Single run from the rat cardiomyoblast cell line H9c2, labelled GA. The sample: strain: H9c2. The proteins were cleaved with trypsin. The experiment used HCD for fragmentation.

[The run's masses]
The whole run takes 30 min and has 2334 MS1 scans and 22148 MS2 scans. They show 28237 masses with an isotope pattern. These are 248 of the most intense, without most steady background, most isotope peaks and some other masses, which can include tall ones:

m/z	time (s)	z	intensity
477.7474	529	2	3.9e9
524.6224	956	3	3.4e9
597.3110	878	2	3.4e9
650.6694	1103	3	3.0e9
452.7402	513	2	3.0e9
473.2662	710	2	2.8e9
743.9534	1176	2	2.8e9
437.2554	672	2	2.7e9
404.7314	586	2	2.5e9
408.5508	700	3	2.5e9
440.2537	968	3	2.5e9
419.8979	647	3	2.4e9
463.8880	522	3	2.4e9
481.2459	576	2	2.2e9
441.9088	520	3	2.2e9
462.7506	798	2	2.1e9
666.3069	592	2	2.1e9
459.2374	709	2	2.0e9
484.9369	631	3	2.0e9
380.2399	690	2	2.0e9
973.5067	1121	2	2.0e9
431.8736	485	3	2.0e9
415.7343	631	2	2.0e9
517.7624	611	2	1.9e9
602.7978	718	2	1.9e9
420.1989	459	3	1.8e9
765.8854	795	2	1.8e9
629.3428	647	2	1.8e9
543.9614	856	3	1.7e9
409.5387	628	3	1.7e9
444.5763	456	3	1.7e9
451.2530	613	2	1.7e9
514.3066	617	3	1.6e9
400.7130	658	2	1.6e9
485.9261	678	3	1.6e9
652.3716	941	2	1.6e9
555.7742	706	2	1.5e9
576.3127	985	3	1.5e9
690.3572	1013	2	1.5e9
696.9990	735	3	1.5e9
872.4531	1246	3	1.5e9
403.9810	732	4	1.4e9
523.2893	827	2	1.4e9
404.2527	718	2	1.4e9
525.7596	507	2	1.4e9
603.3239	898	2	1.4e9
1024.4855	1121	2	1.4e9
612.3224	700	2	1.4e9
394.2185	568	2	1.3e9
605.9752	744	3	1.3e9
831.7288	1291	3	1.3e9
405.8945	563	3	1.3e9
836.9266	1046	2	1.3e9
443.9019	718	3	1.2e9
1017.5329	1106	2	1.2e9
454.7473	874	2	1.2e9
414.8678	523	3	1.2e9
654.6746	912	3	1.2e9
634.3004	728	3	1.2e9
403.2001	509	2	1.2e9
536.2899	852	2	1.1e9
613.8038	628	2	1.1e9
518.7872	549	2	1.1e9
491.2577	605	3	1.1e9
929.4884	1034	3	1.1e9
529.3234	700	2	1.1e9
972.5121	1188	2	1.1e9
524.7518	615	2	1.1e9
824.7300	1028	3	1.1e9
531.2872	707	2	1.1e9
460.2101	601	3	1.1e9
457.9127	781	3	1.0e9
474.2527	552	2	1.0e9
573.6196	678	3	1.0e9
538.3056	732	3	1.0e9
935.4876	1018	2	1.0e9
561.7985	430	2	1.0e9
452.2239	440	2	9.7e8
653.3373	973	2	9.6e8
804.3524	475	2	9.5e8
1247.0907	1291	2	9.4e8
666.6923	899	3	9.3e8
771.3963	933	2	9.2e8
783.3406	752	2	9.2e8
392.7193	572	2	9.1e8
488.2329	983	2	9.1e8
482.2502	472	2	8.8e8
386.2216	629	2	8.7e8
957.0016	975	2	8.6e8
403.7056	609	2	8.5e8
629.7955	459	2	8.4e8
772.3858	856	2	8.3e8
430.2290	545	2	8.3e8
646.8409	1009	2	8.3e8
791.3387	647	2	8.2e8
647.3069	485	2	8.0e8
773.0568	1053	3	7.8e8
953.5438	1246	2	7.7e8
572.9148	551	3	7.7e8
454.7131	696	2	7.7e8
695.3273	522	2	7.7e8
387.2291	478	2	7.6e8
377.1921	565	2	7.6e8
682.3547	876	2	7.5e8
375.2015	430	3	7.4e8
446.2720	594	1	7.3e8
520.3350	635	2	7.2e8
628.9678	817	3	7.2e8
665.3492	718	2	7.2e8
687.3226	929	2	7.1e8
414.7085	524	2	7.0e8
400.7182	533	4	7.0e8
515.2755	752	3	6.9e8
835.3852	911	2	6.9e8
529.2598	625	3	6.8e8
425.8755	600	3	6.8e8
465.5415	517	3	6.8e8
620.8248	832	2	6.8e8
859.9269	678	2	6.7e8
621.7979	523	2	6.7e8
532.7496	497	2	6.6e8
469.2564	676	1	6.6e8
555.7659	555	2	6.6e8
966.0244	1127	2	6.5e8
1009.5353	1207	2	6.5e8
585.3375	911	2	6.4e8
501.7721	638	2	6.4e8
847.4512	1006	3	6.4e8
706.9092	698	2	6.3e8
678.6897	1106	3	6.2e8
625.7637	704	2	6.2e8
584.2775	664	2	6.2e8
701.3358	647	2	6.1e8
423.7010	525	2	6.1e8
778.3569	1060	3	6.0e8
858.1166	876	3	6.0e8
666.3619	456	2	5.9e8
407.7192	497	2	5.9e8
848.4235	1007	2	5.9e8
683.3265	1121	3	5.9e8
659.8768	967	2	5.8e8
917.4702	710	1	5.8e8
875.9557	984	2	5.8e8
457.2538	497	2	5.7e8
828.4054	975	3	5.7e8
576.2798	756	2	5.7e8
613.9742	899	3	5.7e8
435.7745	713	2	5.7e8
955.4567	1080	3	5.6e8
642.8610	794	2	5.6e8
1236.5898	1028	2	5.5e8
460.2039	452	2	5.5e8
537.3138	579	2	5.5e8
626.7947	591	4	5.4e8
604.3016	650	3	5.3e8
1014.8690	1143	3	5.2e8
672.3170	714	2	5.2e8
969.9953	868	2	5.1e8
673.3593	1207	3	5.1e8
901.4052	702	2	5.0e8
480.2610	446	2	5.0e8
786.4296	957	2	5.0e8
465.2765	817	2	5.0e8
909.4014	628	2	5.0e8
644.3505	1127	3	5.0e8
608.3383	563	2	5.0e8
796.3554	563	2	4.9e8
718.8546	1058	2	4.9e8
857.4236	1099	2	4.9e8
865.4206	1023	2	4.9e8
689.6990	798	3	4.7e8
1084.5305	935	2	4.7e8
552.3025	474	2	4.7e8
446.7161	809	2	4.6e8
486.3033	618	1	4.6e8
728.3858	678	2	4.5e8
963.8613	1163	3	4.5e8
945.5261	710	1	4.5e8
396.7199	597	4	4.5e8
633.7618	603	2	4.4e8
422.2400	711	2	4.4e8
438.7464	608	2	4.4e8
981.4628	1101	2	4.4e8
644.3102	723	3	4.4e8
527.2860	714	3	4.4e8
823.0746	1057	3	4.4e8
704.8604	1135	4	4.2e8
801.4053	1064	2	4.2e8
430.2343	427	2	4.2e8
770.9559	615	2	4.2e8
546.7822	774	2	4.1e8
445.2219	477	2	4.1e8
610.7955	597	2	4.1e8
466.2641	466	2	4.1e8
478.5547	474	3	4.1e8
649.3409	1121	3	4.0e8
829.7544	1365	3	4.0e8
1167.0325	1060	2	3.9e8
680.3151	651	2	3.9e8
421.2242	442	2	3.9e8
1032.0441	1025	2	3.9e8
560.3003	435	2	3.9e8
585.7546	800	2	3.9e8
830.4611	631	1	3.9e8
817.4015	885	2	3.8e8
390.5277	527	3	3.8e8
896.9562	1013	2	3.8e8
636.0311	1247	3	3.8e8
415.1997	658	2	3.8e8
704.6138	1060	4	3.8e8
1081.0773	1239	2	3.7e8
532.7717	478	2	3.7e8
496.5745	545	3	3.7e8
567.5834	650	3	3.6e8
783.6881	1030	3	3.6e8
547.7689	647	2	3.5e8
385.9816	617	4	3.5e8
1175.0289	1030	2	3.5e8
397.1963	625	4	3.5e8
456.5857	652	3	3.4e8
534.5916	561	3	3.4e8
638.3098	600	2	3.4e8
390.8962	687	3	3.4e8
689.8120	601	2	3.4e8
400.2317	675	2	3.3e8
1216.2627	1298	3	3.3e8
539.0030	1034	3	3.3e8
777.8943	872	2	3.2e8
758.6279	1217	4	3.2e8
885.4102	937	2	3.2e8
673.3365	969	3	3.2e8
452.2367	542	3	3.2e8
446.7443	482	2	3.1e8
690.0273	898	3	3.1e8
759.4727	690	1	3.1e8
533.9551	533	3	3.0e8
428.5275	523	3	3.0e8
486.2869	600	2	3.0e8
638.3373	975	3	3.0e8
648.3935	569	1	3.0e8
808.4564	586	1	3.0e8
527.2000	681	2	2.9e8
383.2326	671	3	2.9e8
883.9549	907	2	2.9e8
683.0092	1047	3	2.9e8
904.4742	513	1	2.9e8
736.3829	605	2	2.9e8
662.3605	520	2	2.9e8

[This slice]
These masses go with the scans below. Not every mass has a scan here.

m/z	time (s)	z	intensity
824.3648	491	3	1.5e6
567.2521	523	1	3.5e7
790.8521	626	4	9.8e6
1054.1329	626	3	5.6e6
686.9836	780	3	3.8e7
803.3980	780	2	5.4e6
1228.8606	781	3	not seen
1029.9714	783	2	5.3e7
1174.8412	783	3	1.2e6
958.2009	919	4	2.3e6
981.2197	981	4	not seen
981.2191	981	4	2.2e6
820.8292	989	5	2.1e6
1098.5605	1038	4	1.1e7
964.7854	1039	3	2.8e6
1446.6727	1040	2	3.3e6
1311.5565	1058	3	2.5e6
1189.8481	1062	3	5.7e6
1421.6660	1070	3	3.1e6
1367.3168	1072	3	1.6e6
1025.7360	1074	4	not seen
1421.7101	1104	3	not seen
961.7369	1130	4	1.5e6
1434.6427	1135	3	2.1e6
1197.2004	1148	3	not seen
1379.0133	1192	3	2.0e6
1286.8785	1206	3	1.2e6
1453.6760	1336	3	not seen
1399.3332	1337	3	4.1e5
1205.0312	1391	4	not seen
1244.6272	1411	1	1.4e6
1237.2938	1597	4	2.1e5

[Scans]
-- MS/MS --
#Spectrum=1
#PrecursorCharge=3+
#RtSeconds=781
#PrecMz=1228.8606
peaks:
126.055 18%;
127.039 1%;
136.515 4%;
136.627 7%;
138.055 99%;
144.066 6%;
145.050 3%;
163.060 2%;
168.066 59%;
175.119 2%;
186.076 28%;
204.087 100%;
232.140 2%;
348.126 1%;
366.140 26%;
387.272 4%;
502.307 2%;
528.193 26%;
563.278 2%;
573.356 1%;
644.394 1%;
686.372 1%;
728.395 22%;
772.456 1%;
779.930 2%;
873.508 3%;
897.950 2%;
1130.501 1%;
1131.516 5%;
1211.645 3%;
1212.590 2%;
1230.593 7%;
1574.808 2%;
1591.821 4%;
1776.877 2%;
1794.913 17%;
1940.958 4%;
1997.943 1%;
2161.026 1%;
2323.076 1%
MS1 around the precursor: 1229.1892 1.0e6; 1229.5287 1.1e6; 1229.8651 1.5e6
Putative peptide: ESN[Glycan:HexNAc4Hex7Fuc1]STSLTQAALLEK (90%)
Fragment matches:
HexNAc fragment oxonium 138.055
HexNAc fragment oxonium 144.066
HexNAc-2H2O oxonium 168.066
HexNAc-H2O oxonium 186.076
HexNAc oxonium 204.087
HexHexNAc oxonium 366.140
Hex2HexNAc oxonium 528.193
y5 573.356
y6 644.394
y7 772.456
y8 873.508
Y1^2+ 897.950
Y0 1591.821
Y1 1794.913
Y1+Fuc 1940.958
Y2 1997.943

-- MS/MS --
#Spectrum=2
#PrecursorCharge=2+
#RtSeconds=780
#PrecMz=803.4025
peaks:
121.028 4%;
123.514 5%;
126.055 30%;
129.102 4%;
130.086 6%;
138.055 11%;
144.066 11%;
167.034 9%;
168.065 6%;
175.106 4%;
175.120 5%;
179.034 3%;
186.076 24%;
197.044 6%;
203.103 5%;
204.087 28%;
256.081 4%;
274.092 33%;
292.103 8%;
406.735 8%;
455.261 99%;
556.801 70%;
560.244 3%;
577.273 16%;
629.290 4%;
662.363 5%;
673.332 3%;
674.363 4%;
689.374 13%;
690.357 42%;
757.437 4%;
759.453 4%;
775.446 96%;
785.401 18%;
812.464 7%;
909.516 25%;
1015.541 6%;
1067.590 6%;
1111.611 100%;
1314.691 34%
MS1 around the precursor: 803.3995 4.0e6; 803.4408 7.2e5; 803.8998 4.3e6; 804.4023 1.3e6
Putative peptide: no peptide assigned

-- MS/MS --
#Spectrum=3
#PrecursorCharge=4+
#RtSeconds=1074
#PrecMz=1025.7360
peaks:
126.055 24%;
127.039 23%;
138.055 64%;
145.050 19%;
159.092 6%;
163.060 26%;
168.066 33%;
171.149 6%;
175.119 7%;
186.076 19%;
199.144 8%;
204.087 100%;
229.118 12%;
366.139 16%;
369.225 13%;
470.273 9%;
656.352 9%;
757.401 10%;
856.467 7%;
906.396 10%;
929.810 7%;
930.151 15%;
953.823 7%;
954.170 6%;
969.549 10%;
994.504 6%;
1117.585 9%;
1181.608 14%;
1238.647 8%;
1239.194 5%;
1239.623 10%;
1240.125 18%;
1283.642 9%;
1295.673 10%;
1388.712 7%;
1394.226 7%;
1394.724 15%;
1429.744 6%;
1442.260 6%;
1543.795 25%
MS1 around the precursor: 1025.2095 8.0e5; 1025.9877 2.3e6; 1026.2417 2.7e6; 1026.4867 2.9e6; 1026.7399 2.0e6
Putative peptide: LDAPTNLQFVN[Glycan:HexNAc2Hex5]ETDRTVLVTWTPPR (90%)
Fragment matches:
HexNAc fragment oxonium 138.055
immonium W 159.092
HexNAc-2H2O oxonium 168.066
y1 175.119
HexNAc-H2O oxonium 186.076
HexNAc oxonium 204.087
b2 229.118
HexHexNAc oxonium 366.139
y3 369.225
y4 470.273
y5 656.352
y6 757.401
y7 856.467
y8 969.549
Y0^2+ 1442.260
Y1^2+ 1543.795

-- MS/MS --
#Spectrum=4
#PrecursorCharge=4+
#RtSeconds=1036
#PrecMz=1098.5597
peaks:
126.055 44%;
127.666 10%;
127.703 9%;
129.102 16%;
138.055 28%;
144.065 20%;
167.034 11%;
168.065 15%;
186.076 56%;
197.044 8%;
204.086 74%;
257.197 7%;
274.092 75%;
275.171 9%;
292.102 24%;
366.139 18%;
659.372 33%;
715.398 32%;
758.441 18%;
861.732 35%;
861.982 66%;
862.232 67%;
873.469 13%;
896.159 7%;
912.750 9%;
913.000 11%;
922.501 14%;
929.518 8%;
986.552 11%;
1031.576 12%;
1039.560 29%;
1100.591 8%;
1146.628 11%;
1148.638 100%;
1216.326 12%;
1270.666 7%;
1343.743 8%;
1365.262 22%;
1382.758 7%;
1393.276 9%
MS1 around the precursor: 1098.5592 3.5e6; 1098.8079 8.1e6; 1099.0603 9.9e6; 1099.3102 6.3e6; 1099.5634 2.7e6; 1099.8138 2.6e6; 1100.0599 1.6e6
Putative peptide: unidentified

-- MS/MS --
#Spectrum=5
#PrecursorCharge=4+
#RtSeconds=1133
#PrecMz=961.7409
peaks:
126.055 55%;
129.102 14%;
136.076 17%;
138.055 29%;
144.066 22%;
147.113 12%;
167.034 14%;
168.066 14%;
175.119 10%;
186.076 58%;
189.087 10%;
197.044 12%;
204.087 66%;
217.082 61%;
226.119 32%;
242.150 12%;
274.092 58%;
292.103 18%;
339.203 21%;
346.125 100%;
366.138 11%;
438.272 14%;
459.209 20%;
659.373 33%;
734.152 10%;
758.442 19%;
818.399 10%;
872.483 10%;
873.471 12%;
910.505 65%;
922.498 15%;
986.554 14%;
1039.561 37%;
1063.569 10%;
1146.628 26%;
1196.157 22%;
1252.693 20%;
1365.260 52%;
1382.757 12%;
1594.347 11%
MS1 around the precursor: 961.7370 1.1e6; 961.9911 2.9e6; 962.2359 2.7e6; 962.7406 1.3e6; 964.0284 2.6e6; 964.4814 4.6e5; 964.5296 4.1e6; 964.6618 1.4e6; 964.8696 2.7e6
Putative peptide: TDELPQLVTLPHPNLHGPEILDVPSTVQK plus O-linked sugar of composition HexNAc1Hex1NeuAc1 (+656.228 Da), site not determined (90%)
Fragment matches:
y1-18 129.102
HexNAc fragment oxonium 138.055
HexNAc fragment oxonium 144.066
y1 147.113
HexNAc-2H2O oxonium 168.066
HexNAc-H2O oxonium 186.076
a2 189.087
HexNAc oxonium 204.087
b2 217.082
internal-PQ 226.119
internal-QL 242.150
NeuAc-H2O oxonium 274.092
NeuAc oxonium 292.103
internal-LPQ 339.203
b3 346.125
HexHexNAc oxonium 366.138
internal-PQLV 438.272
b4 459.209
y6 659.373
y7 758.442
y8 873.471
y25^3+ 910.505
y17^2+ 922.498
y9 986.554
y19^2+ 1039.561
y21^2+ 1146.628
y22^2+ 1196.157
y23^2+ 1252.693
y25^2+ 1365.260
y13 1382.757
Y0^2+ 1594.347

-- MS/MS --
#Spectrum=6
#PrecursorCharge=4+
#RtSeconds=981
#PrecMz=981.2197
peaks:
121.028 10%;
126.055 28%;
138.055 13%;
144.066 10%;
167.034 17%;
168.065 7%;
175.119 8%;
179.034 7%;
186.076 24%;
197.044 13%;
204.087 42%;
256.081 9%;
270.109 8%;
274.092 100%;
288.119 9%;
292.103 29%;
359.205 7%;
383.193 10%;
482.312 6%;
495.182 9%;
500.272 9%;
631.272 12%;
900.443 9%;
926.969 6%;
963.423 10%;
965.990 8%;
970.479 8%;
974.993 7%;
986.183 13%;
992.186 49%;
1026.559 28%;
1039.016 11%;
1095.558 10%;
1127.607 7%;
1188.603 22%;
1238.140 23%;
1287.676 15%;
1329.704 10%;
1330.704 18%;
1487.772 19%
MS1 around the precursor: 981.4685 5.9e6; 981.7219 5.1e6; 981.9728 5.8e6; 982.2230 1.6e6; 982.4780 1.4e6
Putative peptide: EASIVVSVLHSPHSGPSYTPATSSTPPIR and O-linked sugar of composition HexNAc1Hex1NeuAc2 (+947.323 Da), position not fixed by the fragments (90%)
Fragment matches:
HexNAc fragment oxonium 138.055
HexNAc fragment oxonium 144.066
HexNAc-2H2O oxonium 168.065
y1 175.119
HexNAc-H2O oxonium 186.076
HexNAc oxonium 204.087
b3-18 270.109
NeuAc-H2O oxonium 274.092
b3 288.119
NeuAc oxonium 292.103
b4-18 383.193
y4 482.312
b5 500.272
y18^2+ 926.969
b19-18^2+ 965.990
y19^2+ 970.479
b19^2+ 974.993
Y0^3+ 992.186
y10 1026.559
y20^2+ 1039.016
y21^2+ 1095.558
y11 1127.607
y23^2+ 1188.603
y24^2+ 1238.140
y25^2+ 1287.676
Y0^2+ 1487.772

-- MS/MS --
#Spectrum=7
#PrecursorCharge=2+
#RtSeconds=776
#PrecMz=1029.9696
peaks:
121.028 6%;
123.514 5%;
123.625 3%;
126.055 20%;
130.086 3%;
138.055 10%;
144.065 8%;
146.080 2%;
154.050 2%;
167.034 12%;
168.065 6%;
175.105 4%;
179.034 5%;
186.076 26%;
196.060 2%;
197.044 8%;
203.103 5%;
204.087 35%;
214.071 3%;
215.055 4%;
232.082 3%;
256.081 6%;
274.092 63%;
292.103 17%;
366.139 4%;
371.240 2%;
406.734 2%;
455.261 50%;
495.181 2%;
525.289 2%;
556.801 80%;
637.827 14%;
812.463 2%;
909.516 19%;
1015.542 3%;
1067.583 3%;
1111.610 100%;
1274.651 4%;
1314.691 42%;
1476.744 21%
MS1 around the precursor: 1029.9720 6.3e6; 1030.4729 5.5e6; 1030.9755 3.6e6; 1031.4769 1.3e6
Putative peptide: none found

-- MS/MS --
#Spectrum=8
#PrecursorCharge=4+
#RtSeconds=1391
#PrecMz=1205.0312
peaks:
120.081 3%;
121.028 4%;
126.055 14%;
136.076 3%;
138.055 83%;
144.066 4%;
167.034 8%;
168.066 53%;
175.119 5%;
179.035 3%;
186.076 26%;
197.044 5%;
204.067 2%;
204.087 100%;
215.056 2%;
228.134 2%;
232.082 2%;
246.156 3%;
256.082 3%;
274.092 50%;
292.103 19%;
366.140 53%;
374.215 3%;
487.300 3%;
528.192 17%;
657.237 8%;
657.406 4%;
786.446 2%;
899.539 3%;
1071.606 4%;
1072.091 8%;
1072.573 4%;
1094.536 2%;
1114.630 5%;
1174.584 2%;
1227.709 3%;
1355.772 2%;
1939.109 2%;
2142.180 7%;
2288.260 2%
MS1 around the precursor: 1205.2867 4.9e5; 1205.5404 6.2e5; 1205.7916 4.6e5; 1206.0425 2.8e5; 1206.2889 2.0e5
Putative peptide: LN[Glycan:HexNAc5Hex7Fuc1NeuAc2]LTAAQLSQLEGLLQAR (90%)
Fragment matches:
HexNAc fragment oxonium 138.055
HexNAc fragment oxonium 144.066
HexNAc-2H2O oxonium 168.066
y1 175.119
HexNAc-H2O oxonium 186.076
HexNAc oxonium 204.087
b2 228.134
y2 246.156
NeuAc-H2O oxonium 274.092
NeuAc oxonium 292.103
HexHexNAc oxonium 366.140
y3 374.215
y4 487.300
Hex2HexNAc oxonium 528.192
HexHexNAcNeuAc oxonium 657.237
y6 657.406
y7 786.446
y8 899.539
Y1^2+ 1071.606
y10 1114.630
y11 1227.709
y12 1355.772
Y0 1939.109
Y1 2142.180
Y1+Fuc 2288.260

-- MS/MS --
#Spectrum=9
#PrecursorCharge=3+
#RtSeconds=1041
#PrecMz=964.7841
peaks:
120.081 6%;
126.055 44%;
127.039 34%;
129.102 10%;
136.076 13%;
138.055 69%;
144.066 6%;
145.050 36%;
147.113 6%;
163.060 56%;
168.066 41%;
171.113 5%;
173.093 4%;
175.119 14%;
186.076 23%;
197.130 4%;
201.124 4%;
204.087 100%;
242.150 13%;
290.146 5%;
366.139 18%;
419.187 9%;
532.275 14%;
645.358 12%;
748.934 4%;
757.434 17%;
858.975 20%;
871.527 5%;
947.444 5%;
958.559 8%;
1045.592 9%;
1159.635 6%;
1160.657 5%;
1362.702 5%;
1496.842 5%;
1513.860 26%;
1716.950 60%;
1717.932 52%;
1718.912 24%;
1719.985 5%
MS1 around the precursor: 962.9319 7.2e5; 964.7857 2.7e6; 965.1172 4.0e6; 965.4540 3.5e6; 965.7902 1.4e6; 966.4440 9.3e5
Putative peptide: LGALN[Glycan:HexNAc2Hex6]SSLLLLEDR (90%)
Fragment matches:
HexNAc fragment oxonium 138.055
HexNAc fragment oxonium 144.066
HexNAc-2H2O oxonium 168.066
b2 171.113
y1 175.119
HexNAc-H2O oxonium 186.076
internal-SL 201.124
HexNAc oxonium 204.087
b3 242.150
y2 290.146
HexHexNAc oxonium 366.139
y3 419.187
y4 532.275
y5 645.358
Y0^2+ 757.434
Y1^2+ 858.975
y7 871.527
y8 958.559
y9 1045.592
y10 1159.635
Y0 1513.860
Y1 1716.950

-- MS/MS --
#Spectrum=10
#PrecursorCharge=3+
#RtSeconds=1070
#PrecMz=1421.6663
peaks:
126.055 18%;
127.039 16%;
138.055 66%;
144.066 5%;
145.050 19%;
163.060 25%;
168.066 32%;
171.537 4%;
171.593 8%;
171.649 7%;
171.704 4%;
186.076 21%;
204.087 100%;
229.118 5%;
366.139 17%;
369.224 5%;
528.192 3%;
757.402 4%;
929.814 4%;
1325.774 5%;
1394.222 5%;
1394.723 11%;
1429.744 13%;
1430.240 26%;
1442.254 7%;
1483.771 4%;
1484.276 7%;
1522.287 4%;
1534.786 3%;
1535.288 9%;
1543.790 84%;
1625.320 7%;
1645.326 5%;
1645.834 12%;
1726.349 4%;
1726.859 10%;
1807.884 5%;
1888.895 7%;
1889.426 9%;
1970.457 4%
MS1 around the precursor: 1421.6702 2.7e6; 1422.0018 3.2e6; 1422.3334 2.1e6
Putative peptide: none found

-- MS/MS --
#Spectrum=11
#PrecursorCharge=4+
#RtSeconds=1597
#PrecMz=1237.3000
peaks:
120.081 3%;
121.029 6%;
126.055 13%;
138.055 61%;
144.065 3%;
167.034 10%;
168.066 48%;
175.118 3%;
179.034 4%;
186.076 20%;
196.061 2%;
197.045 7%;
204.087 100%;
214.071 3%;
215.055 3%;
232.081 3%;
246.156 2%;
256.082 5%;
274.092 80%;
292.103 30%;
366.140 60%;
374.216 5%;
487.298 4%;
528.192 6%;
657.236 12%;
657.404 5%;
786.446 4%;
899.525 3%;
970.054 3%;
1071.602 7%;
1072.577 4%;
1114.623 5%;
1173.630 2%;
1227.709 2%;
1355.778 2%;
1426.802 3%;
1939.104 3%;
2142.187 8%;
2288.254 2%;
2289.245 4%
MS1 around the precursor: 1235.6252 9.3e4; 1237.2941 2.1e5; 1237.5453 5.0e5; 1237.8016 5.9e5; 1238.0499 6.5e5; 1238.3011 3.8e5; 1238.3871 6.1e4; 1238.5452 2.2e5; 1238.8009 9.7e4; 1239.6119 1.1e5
Putative peptide: LN[Glycan:HexNAc5Hex6Fuc1NeuAc3]LTAAQLSQLEGLLQAR (90%)
Fragment matches:
HexNAc fragment oxonium 138.055
HexNAc fragment oxonium 144.065
HexNAc-2H2O oxonium 168.066
y1 175.118
HexNAc-H2O oxonium 186.076
HexNAc oxonium 204.087
y2 246.156
NeuAc-H2O oxonium 274.092
NeuAc oxonium 292.103
HexHexNAc oxonium 366.140
y3 374.216
y4 487.298
Hex2HexNAc oxonium 528.192
HexHexNAcNeuAc oxonium 657.236
y6 657.404
y7 786.446
y8 899.525
Y0^2+ 970.054
Y1^2+ 1071.602
y10 1114.623
y11 1227.709
y12 1355.778
y13 1426.802
Y0 1939.104
Y1 2142.187
Y1+Fuc 2288.254
Y1+Fuc isotope 2289.245

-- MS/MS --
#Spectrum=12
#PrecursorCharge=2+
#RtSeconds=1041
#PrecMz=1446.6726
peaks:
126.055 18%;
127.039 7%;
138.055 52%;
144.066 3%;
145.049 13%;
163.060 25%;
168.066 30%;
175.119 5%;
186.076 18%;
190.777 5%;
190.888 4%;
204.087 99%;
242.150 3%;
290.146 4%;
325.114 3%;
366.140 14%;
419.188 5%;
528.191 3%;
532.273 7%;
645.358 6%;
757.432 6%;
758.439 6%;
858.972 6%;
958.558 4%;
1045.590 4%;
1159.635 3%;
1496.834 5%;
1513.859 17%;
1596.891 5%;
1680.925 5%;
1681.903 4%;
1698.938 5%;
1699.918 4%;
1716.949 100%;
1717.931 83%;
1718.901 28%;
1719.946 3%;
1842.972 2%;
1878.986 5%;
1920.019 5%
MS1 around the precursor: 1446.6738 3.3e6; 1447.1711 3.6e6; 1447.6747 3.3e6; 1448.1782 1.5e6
Putative peptide: LGALN[Glycan:HexNAc2Hex6]SSLLLLEDR (90%)
Fragment matches:
HexNAc fragment oxonium 138.055
HexNAc fragment oxonium 144.066
HexNAc-2H2O oxonium 168.066
y1 175.119
HexNAc-H2O oxonium 186.076
HexNAc oxonium 204.087
b3 242.150
y2 290.146
HexHexNAc oxonium 366.140
y3 419.188
Hex2HexNAc oxonium 528.191
y4 532.273
y5 645.358
Y0^2+ 757.432
y6 758.439
Y1^2+ 858.972
y8 958.558
y9 1045.590
y10 1159.635
Y0 1513.859
Y1 1716.949
Y2 1920.019

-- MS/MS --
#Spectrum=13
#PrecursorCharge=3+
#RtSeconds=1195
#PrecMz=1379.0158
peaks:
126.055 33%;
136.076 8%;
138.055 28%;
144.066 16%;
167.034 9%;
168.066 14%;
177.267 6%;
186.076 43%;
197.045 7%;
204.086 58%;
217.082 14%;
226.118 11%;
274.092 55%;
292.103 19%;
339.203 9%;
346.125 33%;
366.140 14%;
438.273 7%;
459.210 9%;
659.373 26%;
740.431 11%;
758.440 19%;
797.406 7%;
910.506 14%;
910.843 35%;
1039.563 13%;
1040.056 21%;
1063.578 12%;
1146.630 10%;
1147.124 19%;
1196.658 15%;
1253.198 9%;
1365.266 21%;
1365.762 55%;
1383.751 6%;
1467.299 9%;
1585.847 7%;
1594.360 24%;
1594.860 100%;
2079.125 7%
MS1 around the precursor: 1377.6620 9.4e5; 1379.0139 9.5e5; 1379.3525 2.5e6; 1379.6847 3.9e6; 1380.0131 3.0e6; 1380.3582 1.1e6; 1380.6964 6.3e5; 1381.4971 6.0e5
Putative peptide: unidentified

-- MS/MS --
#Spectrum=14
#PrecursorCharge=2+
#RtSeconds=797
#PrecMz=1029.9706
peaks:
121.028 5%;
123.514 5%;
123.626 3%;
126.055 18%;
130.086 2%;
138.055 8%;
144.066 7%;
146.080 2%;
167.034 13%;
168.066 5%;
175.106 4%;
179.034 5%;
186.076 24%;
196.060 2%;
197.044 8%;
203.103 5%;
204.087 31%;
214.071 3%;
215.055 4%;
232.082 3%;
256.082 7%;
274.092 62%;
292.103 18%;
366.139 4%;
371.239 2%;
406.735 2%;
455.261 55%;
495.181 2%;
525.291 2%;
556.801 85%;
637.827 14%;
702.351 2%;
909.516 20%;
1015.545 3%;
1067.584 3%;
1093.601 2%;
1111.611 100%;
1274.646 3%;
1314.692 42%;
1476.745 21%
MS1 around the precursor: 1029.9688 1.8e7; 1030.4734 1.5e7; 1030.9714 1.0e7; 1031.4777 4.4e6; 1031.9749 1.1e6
Putative peptide: unassigned

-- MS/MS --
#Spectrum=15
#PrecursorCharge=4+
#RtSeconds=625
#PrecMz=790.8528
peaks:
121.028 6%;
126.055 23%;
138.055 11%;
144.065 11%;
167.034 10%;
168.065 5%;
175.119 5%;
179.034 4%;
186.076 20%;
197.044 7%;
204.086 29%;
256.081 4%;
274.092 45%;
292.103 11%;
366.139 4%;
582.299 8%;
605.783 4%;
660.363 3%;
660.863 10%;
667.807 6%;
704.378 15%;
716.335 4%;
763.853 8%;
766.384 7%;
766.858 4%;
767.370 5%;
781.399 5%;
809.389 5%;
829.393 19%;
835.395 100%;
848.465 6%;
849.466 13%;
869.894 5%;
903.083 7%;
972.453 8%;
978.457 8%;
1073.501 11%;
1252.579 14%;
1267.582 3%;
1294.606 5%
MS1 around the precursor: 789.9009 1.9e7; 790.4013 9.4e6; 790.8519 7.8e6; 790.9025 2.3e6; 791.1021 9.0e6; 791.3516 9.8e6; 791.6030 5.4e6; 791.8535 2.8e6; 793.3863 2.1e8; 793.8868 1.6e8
Putative peptide: RPGAAEPSPDGTTGHTYNQYTQR + O-linked sugar of composition HexNAc1Hex1NeuAc1 (+656.228 Da) (site open) (90%)
Fragment matches:
HexNAc fragment oxonium 138.055
HexNAc fragment oxonium 144.065
HexNAc-2H2O oxonium 168.065
y1 175.119
HexNAc-H2O oxonium 186.076
HexNAc oxonium 204.086
NeuAc-H2O oxonium 274.092
NeuAc oxonium 292.103
HexHexNAc oxonium 366.139
b6 582.299
y9^2+ 605.783
b15^2+ 716.335
y13^2+ 763.853
b8 766.384
b16^2+ 766.858
y6 809.389
Y0^3+ 835.395
y15^2+ 869.894
Y1^3+ 903.083
y7 972.453
b10 978.457
y8 1073.501
Y0^2+ 1252.579
y10 1267.582
b14 1294.606

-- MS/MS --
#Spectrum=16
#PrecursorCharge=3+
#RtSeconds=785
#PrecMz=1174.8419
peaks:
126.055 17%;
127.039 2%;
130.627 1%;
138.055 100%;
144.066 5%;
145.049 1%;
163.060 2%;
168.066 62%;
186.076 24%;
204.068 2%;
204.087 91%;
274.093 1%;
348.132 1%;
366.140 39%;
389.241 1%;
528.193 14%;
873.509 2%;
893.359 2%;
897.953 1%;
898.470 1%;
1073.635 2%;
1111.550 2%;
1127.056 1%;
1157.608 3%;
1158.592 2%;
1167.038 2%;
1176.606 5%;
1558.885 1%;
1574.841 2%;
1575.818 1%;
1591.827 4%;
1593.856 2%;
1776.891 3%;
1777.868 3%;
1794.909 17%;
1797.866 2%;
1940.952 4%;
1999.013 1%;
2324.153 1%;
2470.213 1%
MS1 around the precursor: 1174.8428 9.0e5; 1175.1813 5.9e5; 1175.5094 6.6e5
Putative peptide: ESN[Glycan:HexNAc4Hex6Fuc1]STSLTQAALLEK (90%)
Fragment matches:
HexNAc fragment oxonium 138.055
HexNAc fragment oxonium 144.066
HexNAc-2H2O oxonium 168.066
HexNAc-H2O oxonium 186.076
HexNAc oxonium 204.087
HexHexNAc oxonium 366.140
y3 389.241
Hex2HexNAc oxonium 528.193
y8 873.509
Y1^2+ 897.953
y10 1073.635
Y0 1591.827
Y1 1794.909
Y1+Fuc 1940.952

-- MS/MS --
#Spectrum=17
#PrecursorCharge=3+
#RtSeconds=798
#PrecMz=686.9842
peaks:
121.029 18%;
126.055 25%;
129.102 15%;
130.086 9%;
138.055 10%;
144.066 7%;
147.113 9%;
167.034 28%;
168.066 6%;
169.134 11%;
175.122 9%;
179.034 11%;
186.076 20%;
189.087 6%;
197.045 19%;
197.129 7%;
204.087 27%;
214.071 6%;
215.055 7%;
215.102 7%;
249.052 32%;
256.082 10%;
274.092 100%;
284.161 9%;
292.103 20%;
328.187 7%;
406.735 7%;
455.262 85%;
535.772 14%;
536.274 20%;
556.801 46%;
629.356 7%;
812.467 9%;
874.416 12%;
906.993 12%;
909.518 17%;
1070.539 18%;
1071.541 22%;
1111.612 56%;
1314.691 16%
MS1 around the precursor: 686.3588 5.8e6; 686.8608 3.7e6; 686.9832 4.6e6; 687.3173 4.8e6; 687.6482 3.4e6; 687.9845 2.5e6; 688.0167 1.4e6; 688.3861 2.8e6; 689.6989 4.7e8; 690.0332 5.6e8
Putative peptide: unassigned

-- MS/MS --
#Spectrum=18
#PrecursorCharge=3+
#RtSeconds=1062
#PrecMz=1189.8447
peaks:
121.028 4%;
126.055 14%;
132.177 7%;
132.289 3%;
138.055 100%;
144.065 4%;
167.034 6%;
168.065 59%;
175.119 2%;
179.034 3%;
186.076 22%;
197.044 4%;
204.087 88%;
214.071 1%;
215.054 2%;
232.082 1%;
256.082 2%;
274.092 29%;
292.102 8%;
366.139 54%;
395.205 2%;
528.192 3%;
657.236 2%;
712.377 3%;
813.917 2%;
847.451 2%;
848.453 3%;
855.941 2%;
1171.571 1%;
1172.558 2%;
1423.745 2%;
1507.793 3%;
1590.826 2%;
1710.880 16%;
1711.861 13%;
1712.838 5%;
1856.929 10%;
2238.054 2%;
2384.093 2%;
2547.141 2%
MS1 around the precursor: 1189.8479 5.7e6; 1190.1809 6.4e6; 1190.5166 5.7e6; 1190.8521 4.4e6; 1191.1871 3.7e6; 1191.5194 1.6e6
Putative peptide: no peptide assigned

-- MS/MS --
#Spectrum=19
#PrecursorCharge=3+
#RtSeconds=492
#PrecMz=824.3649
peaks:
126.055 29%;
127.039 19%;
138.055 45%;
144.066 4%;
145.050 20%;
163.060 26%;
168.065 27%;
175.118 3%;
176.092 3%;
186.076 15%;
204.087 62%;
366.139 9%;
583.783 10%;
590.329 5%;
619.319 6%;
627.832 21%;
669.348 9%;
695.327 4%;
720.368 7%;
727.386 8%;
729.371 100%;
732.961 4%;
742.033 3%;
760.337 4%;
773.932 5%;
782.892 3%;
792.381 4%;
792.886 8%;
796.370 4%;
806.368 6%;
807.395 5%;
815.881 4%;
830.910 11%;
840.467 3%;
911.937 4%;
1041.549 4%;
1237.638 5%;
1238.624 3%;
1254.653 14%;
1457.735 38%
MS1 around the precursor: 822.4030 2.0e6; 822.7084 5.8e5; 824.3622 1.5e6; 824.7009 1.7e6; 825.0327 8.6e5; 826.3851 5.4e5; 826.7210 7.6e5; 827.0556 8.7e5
Putative peptide: VN[Glycan:HexNAc2Hex5]NSLHSQISR (90%)
Fragment matches:
HexNAc fragment oxonium 138.055
HexNAc fragment oxonium 144.066
HexNAc-2H2O oxonium 168.065
y1 175.118
HexNAc-H2O oxonium 186.076
HexNAc oxonium 204.087
HexHexNAc oxonium 366.139
y5 590.329
Y0^2+ 627.832
y6 727.386
Y1^2+ 729.371
Y2^2+ 830.910
y7 840.467
Y3^2+ 911.937
y9 1041.549
Y0 1254.653
Y1 1457.735

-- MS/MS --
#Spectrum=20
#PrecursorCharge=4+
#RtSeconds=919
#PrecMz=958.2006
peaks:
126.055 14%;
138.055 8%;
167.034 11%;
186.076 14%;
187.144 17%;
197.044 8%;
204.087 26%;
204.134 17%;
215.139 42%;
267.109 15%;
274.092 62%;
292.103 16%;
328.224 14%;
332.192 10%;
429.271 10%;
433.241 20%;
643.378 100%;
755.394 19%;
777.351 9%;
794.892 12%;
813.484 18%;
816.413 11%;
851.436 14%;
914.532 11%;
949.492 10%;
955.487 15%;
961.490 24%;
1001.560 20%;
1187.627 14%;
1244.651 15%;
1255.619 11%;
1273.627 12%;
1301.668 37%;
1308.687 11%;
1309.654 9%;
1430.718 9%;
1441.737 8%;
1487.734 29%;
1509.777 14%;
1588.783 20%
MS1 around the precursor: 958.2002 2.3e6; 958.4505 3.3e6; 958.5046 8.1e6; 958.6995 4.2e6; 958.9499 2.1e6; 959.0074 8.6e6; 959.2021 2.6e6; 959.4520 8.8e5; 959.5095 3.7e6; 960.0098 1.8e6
Putative peptide: unknown

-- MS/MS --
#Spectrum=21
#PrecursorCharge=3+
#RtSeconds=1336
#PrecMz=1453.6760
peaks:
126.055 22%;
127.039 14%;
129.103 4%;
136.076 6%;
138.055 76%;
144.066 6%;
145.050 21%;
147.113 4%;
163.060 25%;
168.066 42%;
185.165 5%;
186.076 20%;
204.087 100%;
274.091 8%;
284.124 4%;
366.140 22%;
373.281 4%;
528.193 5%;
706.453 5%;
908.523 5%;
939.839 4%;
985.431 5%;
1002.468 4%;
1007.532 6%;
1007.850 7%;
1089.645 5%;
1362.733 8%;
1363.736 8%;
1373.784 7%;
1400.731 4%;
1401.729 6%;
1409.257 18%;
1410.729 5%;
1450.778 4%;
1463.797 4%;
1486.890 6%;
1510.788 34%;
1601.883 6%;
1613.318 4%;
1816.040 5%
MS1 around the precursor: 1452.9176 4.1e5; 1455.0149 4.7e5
Putative peptide: GPEYNEVNVTLDLGQVFHVAYVLIK, glycosylated (about 1541 Da of glycan, composition uncertain), taking the precursor as the M+1 isotope peak (90%)
Fragment matches:
y1-18 129.103
immonium Y 136.076
HexNAc fragment oxonium 138.055
HexNAc fragment oxonium 144.066
y1 147.113
HexNAc-2H2O oxonium 168.066
HexNAc-H2O oxonium 186.076
HexNAc oxonium 204.087
b3 284.124
HexHexNAc oxonium 366.140
y3 373.281
Hex2HexNAc oxonium 528.193
y6 706.453
y16^2+ 908.523
Y0^3+ 939.839
b9-17 985.431
Y1^3+ 1007.532
y9 1089.645
y12 1373.784
Y0^2+ 1409.257
y13 1486.890
Y1^2+ 1510.788
y16 1816.040

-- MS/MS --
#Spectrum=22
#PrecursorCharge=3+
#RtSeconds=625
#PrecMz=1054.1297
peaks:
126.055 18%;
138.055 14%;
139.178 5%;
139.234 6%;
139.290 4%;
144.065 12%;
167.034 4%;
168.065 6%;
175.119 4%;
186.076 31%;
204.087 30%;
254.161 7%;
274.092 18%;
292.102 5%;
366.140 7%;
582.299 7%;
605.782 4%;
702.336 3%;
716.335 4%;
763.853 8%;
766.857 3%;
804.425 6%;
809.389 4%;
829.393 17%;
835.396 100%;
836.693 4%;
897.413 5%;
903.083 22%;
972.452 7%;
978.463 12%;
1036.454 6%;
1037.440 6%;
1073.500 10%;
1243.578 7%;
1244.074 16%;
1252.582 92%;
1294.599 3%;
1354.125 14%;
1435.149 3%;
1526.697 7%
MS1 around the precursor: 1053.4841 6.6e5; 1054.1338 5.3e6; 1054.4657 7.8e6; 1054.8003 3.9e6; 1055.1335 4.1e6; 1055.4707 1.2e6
Putative peptide: none found

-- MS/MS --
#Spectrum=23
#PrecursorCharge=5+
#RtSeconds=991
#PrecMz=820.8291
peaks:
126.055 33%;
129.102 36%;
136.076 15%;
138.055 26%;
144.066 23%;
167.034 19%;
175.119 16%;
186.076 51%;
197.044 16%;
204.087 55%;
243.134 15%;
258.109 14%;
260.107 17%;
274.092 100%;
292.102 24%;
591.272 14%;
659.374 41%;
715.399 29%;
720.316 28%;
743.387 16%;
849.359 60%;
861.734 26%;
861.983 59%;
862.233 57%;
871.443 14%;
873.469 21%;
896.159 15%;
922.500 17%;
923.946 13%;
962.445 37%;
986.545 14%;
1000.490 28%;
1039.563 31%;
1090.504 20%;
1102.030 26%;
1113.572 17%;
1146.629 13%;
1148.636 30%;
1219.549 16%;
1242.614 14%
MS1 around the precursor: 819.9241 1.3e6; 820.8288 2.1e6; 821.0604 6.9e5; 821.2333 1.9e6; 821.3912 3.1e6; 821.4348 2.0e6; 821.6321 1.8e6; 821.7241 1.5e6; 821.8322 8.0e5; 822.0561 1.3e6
Putative peptide: no confident match

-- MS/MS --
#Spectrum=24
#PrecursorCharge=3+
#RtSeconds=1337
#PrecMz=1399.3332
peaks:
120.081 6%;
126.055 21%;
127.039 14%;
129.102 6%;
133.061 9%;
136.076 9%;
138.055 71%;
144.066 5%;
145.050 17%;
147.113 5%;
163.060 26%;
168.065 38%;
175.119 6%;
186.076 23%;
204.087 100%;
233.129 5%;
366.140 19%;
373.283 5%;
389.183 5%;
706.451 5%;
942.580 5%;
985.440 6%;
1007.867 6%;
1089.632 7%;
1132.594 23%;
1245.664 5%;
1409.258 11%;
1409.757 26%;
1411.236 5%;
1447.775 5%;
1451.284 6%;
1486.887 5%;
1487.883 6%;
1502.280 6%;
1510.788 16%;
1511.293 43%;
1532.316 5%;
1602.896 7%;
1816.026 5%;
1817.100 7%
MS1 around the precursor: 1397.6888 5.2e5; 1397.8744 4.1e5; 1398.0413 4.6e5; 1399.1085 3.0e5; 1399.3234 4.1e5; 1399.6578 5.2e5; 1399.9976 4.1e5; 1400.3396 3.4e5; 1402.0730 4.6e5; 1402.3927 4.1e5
Putative peptide: GPEYNEVN[Glycan:HexNAc2Hex6]VTLDLGQVFHVAYVLIK (90%)
Fragment matches:
immonium F 120.081
y1-18 129.102
immonium Y 136.076
HexNAc fragment oxonium 138.055
HexNAc fragment oxonium 144.066
y1 147.113
HexNAc-2H2O oxonium 168.065
HexNAc-H2O oxonium 186.076
HexNAc oxonium 204.087
HexHexNAc oxonium 366.140
y3 373.283
y6 706.451
y8 942.580
b9-17 985.440
y9 1089.632
Y0^2+ 1409.258
Y0^2+ isotope 1409.757
y13 1486.887
y13 isotope 1487.883
Y1^2+ 1510.788
Y1^2+ isotope 1511.293
y16 1816.026

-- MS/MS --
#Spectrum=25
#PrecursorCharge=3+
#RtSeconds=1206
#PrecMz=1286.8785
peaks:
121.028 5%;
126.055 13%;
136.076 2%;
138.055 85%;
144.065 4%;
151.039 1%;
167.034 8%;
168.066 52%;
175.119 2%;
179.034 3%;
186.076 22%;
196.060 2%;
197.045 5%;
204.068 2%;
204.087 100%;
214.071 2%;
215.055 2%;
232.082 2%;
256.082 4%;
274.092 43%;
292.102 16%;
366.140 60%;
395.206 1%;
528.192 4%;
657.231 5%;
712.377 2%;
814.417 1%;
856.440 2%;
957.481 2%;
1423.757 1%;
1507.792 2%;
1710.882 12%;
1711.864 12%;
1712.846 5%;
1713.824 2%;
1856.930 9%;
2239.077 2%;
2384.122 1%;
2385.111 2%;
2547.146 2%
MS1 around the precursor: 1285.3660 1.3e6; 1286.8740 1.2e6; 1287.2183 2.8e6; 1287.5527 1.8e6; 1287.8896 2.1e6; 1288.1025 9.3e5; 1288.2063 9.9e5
Putative peptide: no reliable match

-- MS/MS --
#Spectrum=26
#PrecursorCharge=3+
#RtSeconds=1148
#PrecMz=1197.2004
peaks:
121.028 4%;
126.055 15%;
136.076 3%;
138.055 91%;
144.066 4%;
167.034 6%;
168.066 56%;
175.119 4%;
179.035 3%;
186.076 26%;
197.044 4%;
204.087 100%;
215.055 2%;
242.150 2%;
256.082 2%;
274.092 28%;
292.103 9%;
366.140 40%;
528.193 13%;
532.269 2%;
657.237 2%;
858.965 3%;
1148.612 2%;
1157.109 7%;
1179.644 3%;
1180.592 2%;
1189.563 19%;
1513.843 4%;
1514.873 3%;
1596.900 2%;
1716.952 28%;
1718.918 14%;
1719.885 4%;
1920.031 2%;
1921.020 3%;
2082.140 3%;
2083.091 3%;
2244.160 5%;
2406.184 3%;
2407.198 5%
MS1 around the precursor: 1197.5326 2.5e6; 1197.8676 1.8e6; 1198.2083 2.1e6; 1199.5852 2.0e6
Putative peptide: LGALN[Glycan:HexNAc4Hex6NeuAc1]SSLLLLEDR (90%)
Fragment matches:
HexNAc fragment oxonium 138.055
HexNAc fragment oxonium 144.066
HexNAc-2H2O oxonium 168.066
y1 175.119
HexNAc-H2O oxonium 186.076
HexNAc oxonium 204.087
b3 242.150
NeuAc-H2O oxonium 274.092
NeuAc oxonium 292.103
HexHexNAc oxonium 366.140
Hex2HexNAc oxonium 528.193
y4 532.269
HexHexNAcNeuAc oxonium 657.237
Y1^2+ 858.965
Y0 1513.843
Y1 1716.952
Y2 1920.031
Y2 isotope 1921.020
Y4 2244.160
Y5 2406.184
Y5 isotope 2407.198

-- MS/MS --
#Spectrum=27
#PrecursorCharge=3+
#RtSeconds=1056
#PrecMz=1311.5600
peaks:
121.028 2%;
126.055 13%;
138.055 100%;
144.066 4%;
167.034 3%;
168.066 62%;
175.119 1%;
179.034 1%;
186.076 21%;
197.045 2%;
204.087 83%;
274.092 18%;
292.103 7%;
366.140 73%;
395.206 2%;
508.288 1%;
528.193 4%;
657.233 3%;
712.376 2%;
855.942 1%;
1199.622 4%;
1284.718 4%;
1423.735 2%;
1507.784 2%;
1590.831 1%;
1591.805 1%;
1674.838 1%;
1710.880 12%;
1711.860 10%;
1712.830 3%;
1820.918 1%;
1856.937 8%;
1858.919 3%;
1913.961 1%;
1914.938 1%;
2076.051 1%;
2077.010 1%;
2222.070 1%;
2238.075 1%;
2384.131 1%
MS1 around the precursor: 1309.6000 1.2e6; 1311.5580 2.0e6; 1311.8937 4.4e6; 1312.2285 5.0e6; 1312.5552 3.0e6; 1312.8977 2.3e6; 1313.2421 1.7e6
Putative peptide: WTPLN[Glycan:HexNAc5Hex6Fuc1NeuAc1]SSTIIGYR (90%)
Fragment matches:
HexNAc fragment oxonium 138.055
HexNAc fragment oxonium 144.066
HexNAc-2H2O oxonium 168.066
y1 175.119
HexNAc-H2O oxonium 186.076
HexNAc oxonium 204.087
NeuAc-H2O oxonium 274.092
NeuAc oxonium 292.103
HexHexNAc oxonium 366.140
y3 395.206
y4 508.288
Hex2HexNAc oxonium 528.193
HexHexNAcNeuAc oxonium 657.233
Y1^2+ 855.942
Y0 1507.784
Y1 1710.880
Y1+Fuc 1856.937
Y2 1913.961
Y4 2238.075

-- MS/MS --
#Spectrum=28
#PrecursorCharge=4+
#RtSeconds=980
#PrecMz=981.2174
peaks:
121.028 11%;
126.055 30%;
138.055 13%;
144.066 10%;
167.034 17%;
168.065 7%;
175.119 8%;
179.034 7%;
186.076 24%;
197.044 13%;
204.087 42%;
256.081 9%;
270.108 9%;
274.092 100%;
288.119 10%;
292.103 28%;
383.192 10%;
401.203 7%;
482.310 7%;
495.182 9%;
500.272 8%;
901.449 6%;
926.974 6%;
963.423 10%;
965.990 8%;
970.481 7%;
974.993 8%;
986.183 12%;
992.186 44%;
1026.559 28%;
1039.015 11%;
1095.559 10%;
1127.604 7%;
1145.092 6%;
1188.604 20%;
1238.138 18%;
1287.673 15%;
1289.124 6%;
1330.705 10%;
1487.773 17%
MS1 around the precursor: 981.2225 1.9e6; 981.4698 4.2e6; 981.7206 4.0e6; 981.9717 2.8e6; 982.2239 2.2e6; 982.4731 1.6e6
Putative peptide: EASIVVSVLHSPHSGPSYTPATSSTPPIR plus O-linked sugar of composition HexNAc1Hex1NeuAc2 (+947.323 Da), site not determined (90%)
Fragment matches:
HexNAc fragment oxonium 138.055
HexNAc fragment oxonium 144.066
HexNAc-2H2O oxonium 168.065
y1 175.119
HexNAc-H2O oxonium 186.076
HexNAc oxonium 204.087
b3-18 270.108
NeuAc-H2O oxonium 274.092
b3 288.119
NeuAc oxonium 292.103
b4-18 383.192
b4 401.203
y4 482.310
b5 500.272
b19-18^2+ 965.990
y19^2+ 970.481
b19^2+ 974.993
Y0^3+ 992.186
y10 1026.559
y20^2+ 1039.015
y21^2+ 1095.559
y11 1127.604
y22^2+ 1145.092
y23^2+ 1188.604
y24^2+ 1238.138
y25^2+ 1287.673
Y0^2+ 1487.773

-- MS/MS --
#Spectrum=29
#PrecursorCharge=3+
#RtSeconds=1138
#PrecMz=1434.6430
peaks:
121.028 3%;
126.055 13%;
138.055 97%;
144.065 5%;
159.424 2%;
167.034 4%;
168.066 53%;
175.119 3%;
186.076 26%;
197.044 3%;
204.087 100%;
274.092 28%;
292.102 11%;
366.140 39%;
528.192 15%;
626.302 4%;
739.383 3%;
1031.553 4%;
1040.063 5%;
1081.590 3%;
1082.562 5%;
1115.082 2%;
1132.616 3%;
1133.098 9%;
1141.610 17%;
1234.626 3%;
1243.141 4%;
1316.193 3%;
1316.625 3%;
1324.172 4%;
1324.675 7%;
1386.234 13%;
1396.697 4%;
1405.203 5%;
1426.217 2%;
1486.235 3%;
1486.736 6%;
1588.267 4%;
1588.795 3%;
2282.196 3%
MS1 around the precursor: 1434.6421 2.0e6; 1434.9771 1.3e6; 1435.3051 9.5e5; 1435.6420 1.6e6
Putative peptide: QLLAN[Glycan:HexNAc4Hex6Fuc1NeuAc1]SSALVETILGHQER as its M+1 isotope (90%)
Fragment matches:
HexNAc fragment oxonium 138.055
HexNAc fragment oxonium 144.065
HexNAc-2H2O oxonium 168.066
y1 175.119
HexNAc-H2O oxonium 186.076
HexNAc oxonium 204.087
NeuAc-H2O oxonium 274.092
NeuAc oxonium 292.102
HexHexNAc oxonium 366.140
Hex2HexNAc oxonium 528.192
y5 626.302
y6 739.383
Y0^2+ 1040.063
y9 1082.562
Y1^2+ 1141.610
Y2^2+ 1243.141
Y2+Fuc^2+ 1316.193
Y3^2+ 1324.172
Y3^2+ isotope 1324.675
Y4^2+ 1405.203
Y5^2+ 1486.235
Y5^2+ isotope 1486.736
Y1 2282.196

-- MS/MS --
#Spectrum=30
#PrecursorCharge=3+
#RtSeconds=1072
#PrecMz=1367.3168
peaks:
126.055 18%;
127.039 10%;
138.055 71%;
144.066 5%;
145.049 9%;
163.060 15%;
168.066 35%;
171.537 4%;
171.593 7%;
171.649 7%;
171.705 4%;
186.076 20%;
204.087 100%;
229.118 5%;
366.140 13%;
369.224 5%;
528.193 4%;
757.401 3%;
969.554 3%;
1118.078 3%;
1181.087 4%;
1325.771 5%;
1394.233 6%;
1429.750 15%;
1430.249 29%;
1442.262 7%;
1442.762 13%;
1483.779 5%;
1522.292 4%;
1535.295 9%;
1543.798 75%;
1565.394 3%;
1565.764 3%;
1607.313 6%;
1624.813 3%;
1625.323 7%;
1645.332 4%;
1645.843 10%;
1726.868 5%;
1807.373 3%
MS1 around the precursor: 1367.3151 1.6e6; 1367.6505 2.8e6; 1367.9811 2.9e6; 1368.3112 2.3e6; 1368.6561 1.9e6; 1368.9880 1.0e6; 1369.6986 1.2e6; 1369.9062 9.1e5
Putative peptide: LDAPTNLQFVN[Glycan:HexNAc2Hex5]ETDRTVLVTWTPPR (90%)
Fragment matches:
HexNAc fragment oxonium 138.055
HexNAc fragment oxonium 144.066
HexNAc-2H2O oxonium 168.066
HexNAc-H2O oxonium 186.076
HexNAc oxonium 204.087
b2 229.118
HexHexNAc oxonium 366.140
y3 369.224
Hex2HexNAc oxonium 528.193
y6 757.401
y8 969.554
y11 1325.771
Y0^2+ 1442.262
Y0^2+ isotope 1442.762
Y1^2+ 1543.798
Y2^2+ 1645.332
Y2^2+ isotope 1645.843

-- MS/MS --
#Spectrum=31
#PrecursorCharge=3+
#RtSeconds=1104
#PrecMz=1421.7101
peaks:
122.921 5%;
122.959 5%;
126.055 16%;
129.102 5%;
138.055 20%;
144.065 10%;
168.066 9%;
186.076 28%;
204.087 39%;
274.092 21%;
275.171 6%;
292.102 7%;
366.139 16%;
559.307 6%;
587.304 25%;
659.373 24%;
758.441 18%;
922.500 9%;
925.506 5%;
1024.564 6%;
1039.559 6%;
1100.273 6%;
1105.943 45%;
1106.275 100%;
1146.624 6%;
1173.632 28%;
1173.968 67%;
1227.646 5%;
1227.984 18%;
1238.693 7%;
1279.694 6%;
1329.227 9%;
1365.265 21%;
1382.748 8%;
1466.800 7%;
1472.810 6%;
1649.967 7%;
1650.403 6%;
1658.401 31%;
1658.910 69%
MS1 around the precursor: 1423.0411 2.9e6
Putative peptide: unassigned

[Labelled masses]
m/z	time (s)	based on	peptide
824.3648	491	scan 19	VN[Glycan:HexNAc2Hex5]NSLHSQISR
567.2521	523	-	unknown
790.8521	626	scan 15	RPGAAEPSPDGTTGHTYNQYTQR with O-linked sugar of composition HexNAc1Hex1NeuAc1 (+656.228 Da); the site is not settled
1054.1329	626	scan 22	unknown
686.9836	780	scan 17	unknown
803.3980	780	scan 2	unknown
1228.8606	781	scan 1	ESN[Glycan:HexNAc4Hex7Fuc1]STSLTQAALLEK
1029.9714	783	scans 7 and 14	unknown
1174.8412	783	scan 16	ESN[Glycan:HexNAc4Hex6Fuc1]STSLTQAALLEK
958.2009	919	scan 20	unknown
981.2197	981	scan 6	EASIVVSVLHSPHSGPSYTPATSSTPPIR and O-linked sugar of composition HexNAc1Hex1NeuAc2 (+947.323 Da), position not fixed by the fragments
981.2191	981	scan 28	EASIVVSVLHSPHSGPSYTPATSSTPPIR and O-linked sugar of composition HexNAc1Hex1NeuAc2 (+947.323 Da), position not fixed by the fragments
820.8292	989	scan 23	unknown
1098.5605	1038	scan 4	unknown
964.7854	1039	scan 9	LGALN[Glycan:HexNAc2Hex6]SSLLLLEDR
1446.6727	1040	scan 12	LGALN[Glycan:HexNAc2Hex6]SSLLLLEDR
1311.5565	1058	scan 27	WTPLN[Glycan:HexNAc5Hex6Fuc1NeuAc1]SSTIIGYR
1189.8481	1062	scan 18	unknown
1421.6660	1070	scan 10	unknown
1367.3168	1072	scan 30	LDAPTNLQFVN[Glycan:HexNAc2Hex5]ETDRTVLVTWTPPR
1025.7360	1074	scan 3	LDAPTNLQFVN[Glycan:HexNAc2Hex5]ETDRTVLVTWTPPR
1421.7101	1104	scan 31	unknown
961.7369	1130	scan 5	TDELPQLVTLPHPNLHGPEILDVPSTVQK + O-linked sugar of composition HexNAc1Hex1NeuAc1 (+656.228 Da) (site open)
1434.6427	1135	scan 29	QLLAN[Glycan:HexNAc4Hex6Fuc1NeuAc1]SSALVETILGHQER as its M+1 isotope
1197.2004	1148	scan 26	LGALN[Glycan:HexNAc4Hex6NeuAc1]SSLLLLEDR
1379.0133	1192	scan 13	unknown
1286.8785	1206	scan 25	unknown
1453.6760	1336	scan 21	GPEYNEVNVTLDLGQVFHVAYVLIK carrying about 1541 Da of N-glycan of unsettled composition, taking the precursor as the M+1 isotope peak
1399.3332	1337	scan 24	GPEYNEVN[Glycan:HexNAc2Hex6]VTLDLGQVFHVAYVLIK
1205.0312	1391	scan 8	LN[Glycan:HexNAc5Hex7Fuc1NeuAc2]LTAAQLSQLEGLLQAR
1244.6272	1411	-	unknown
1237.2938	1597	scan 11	LN[Glycan:HexNAc5Hex6Fuc1NeuAc3]LTAAQLSQLEGLLQAR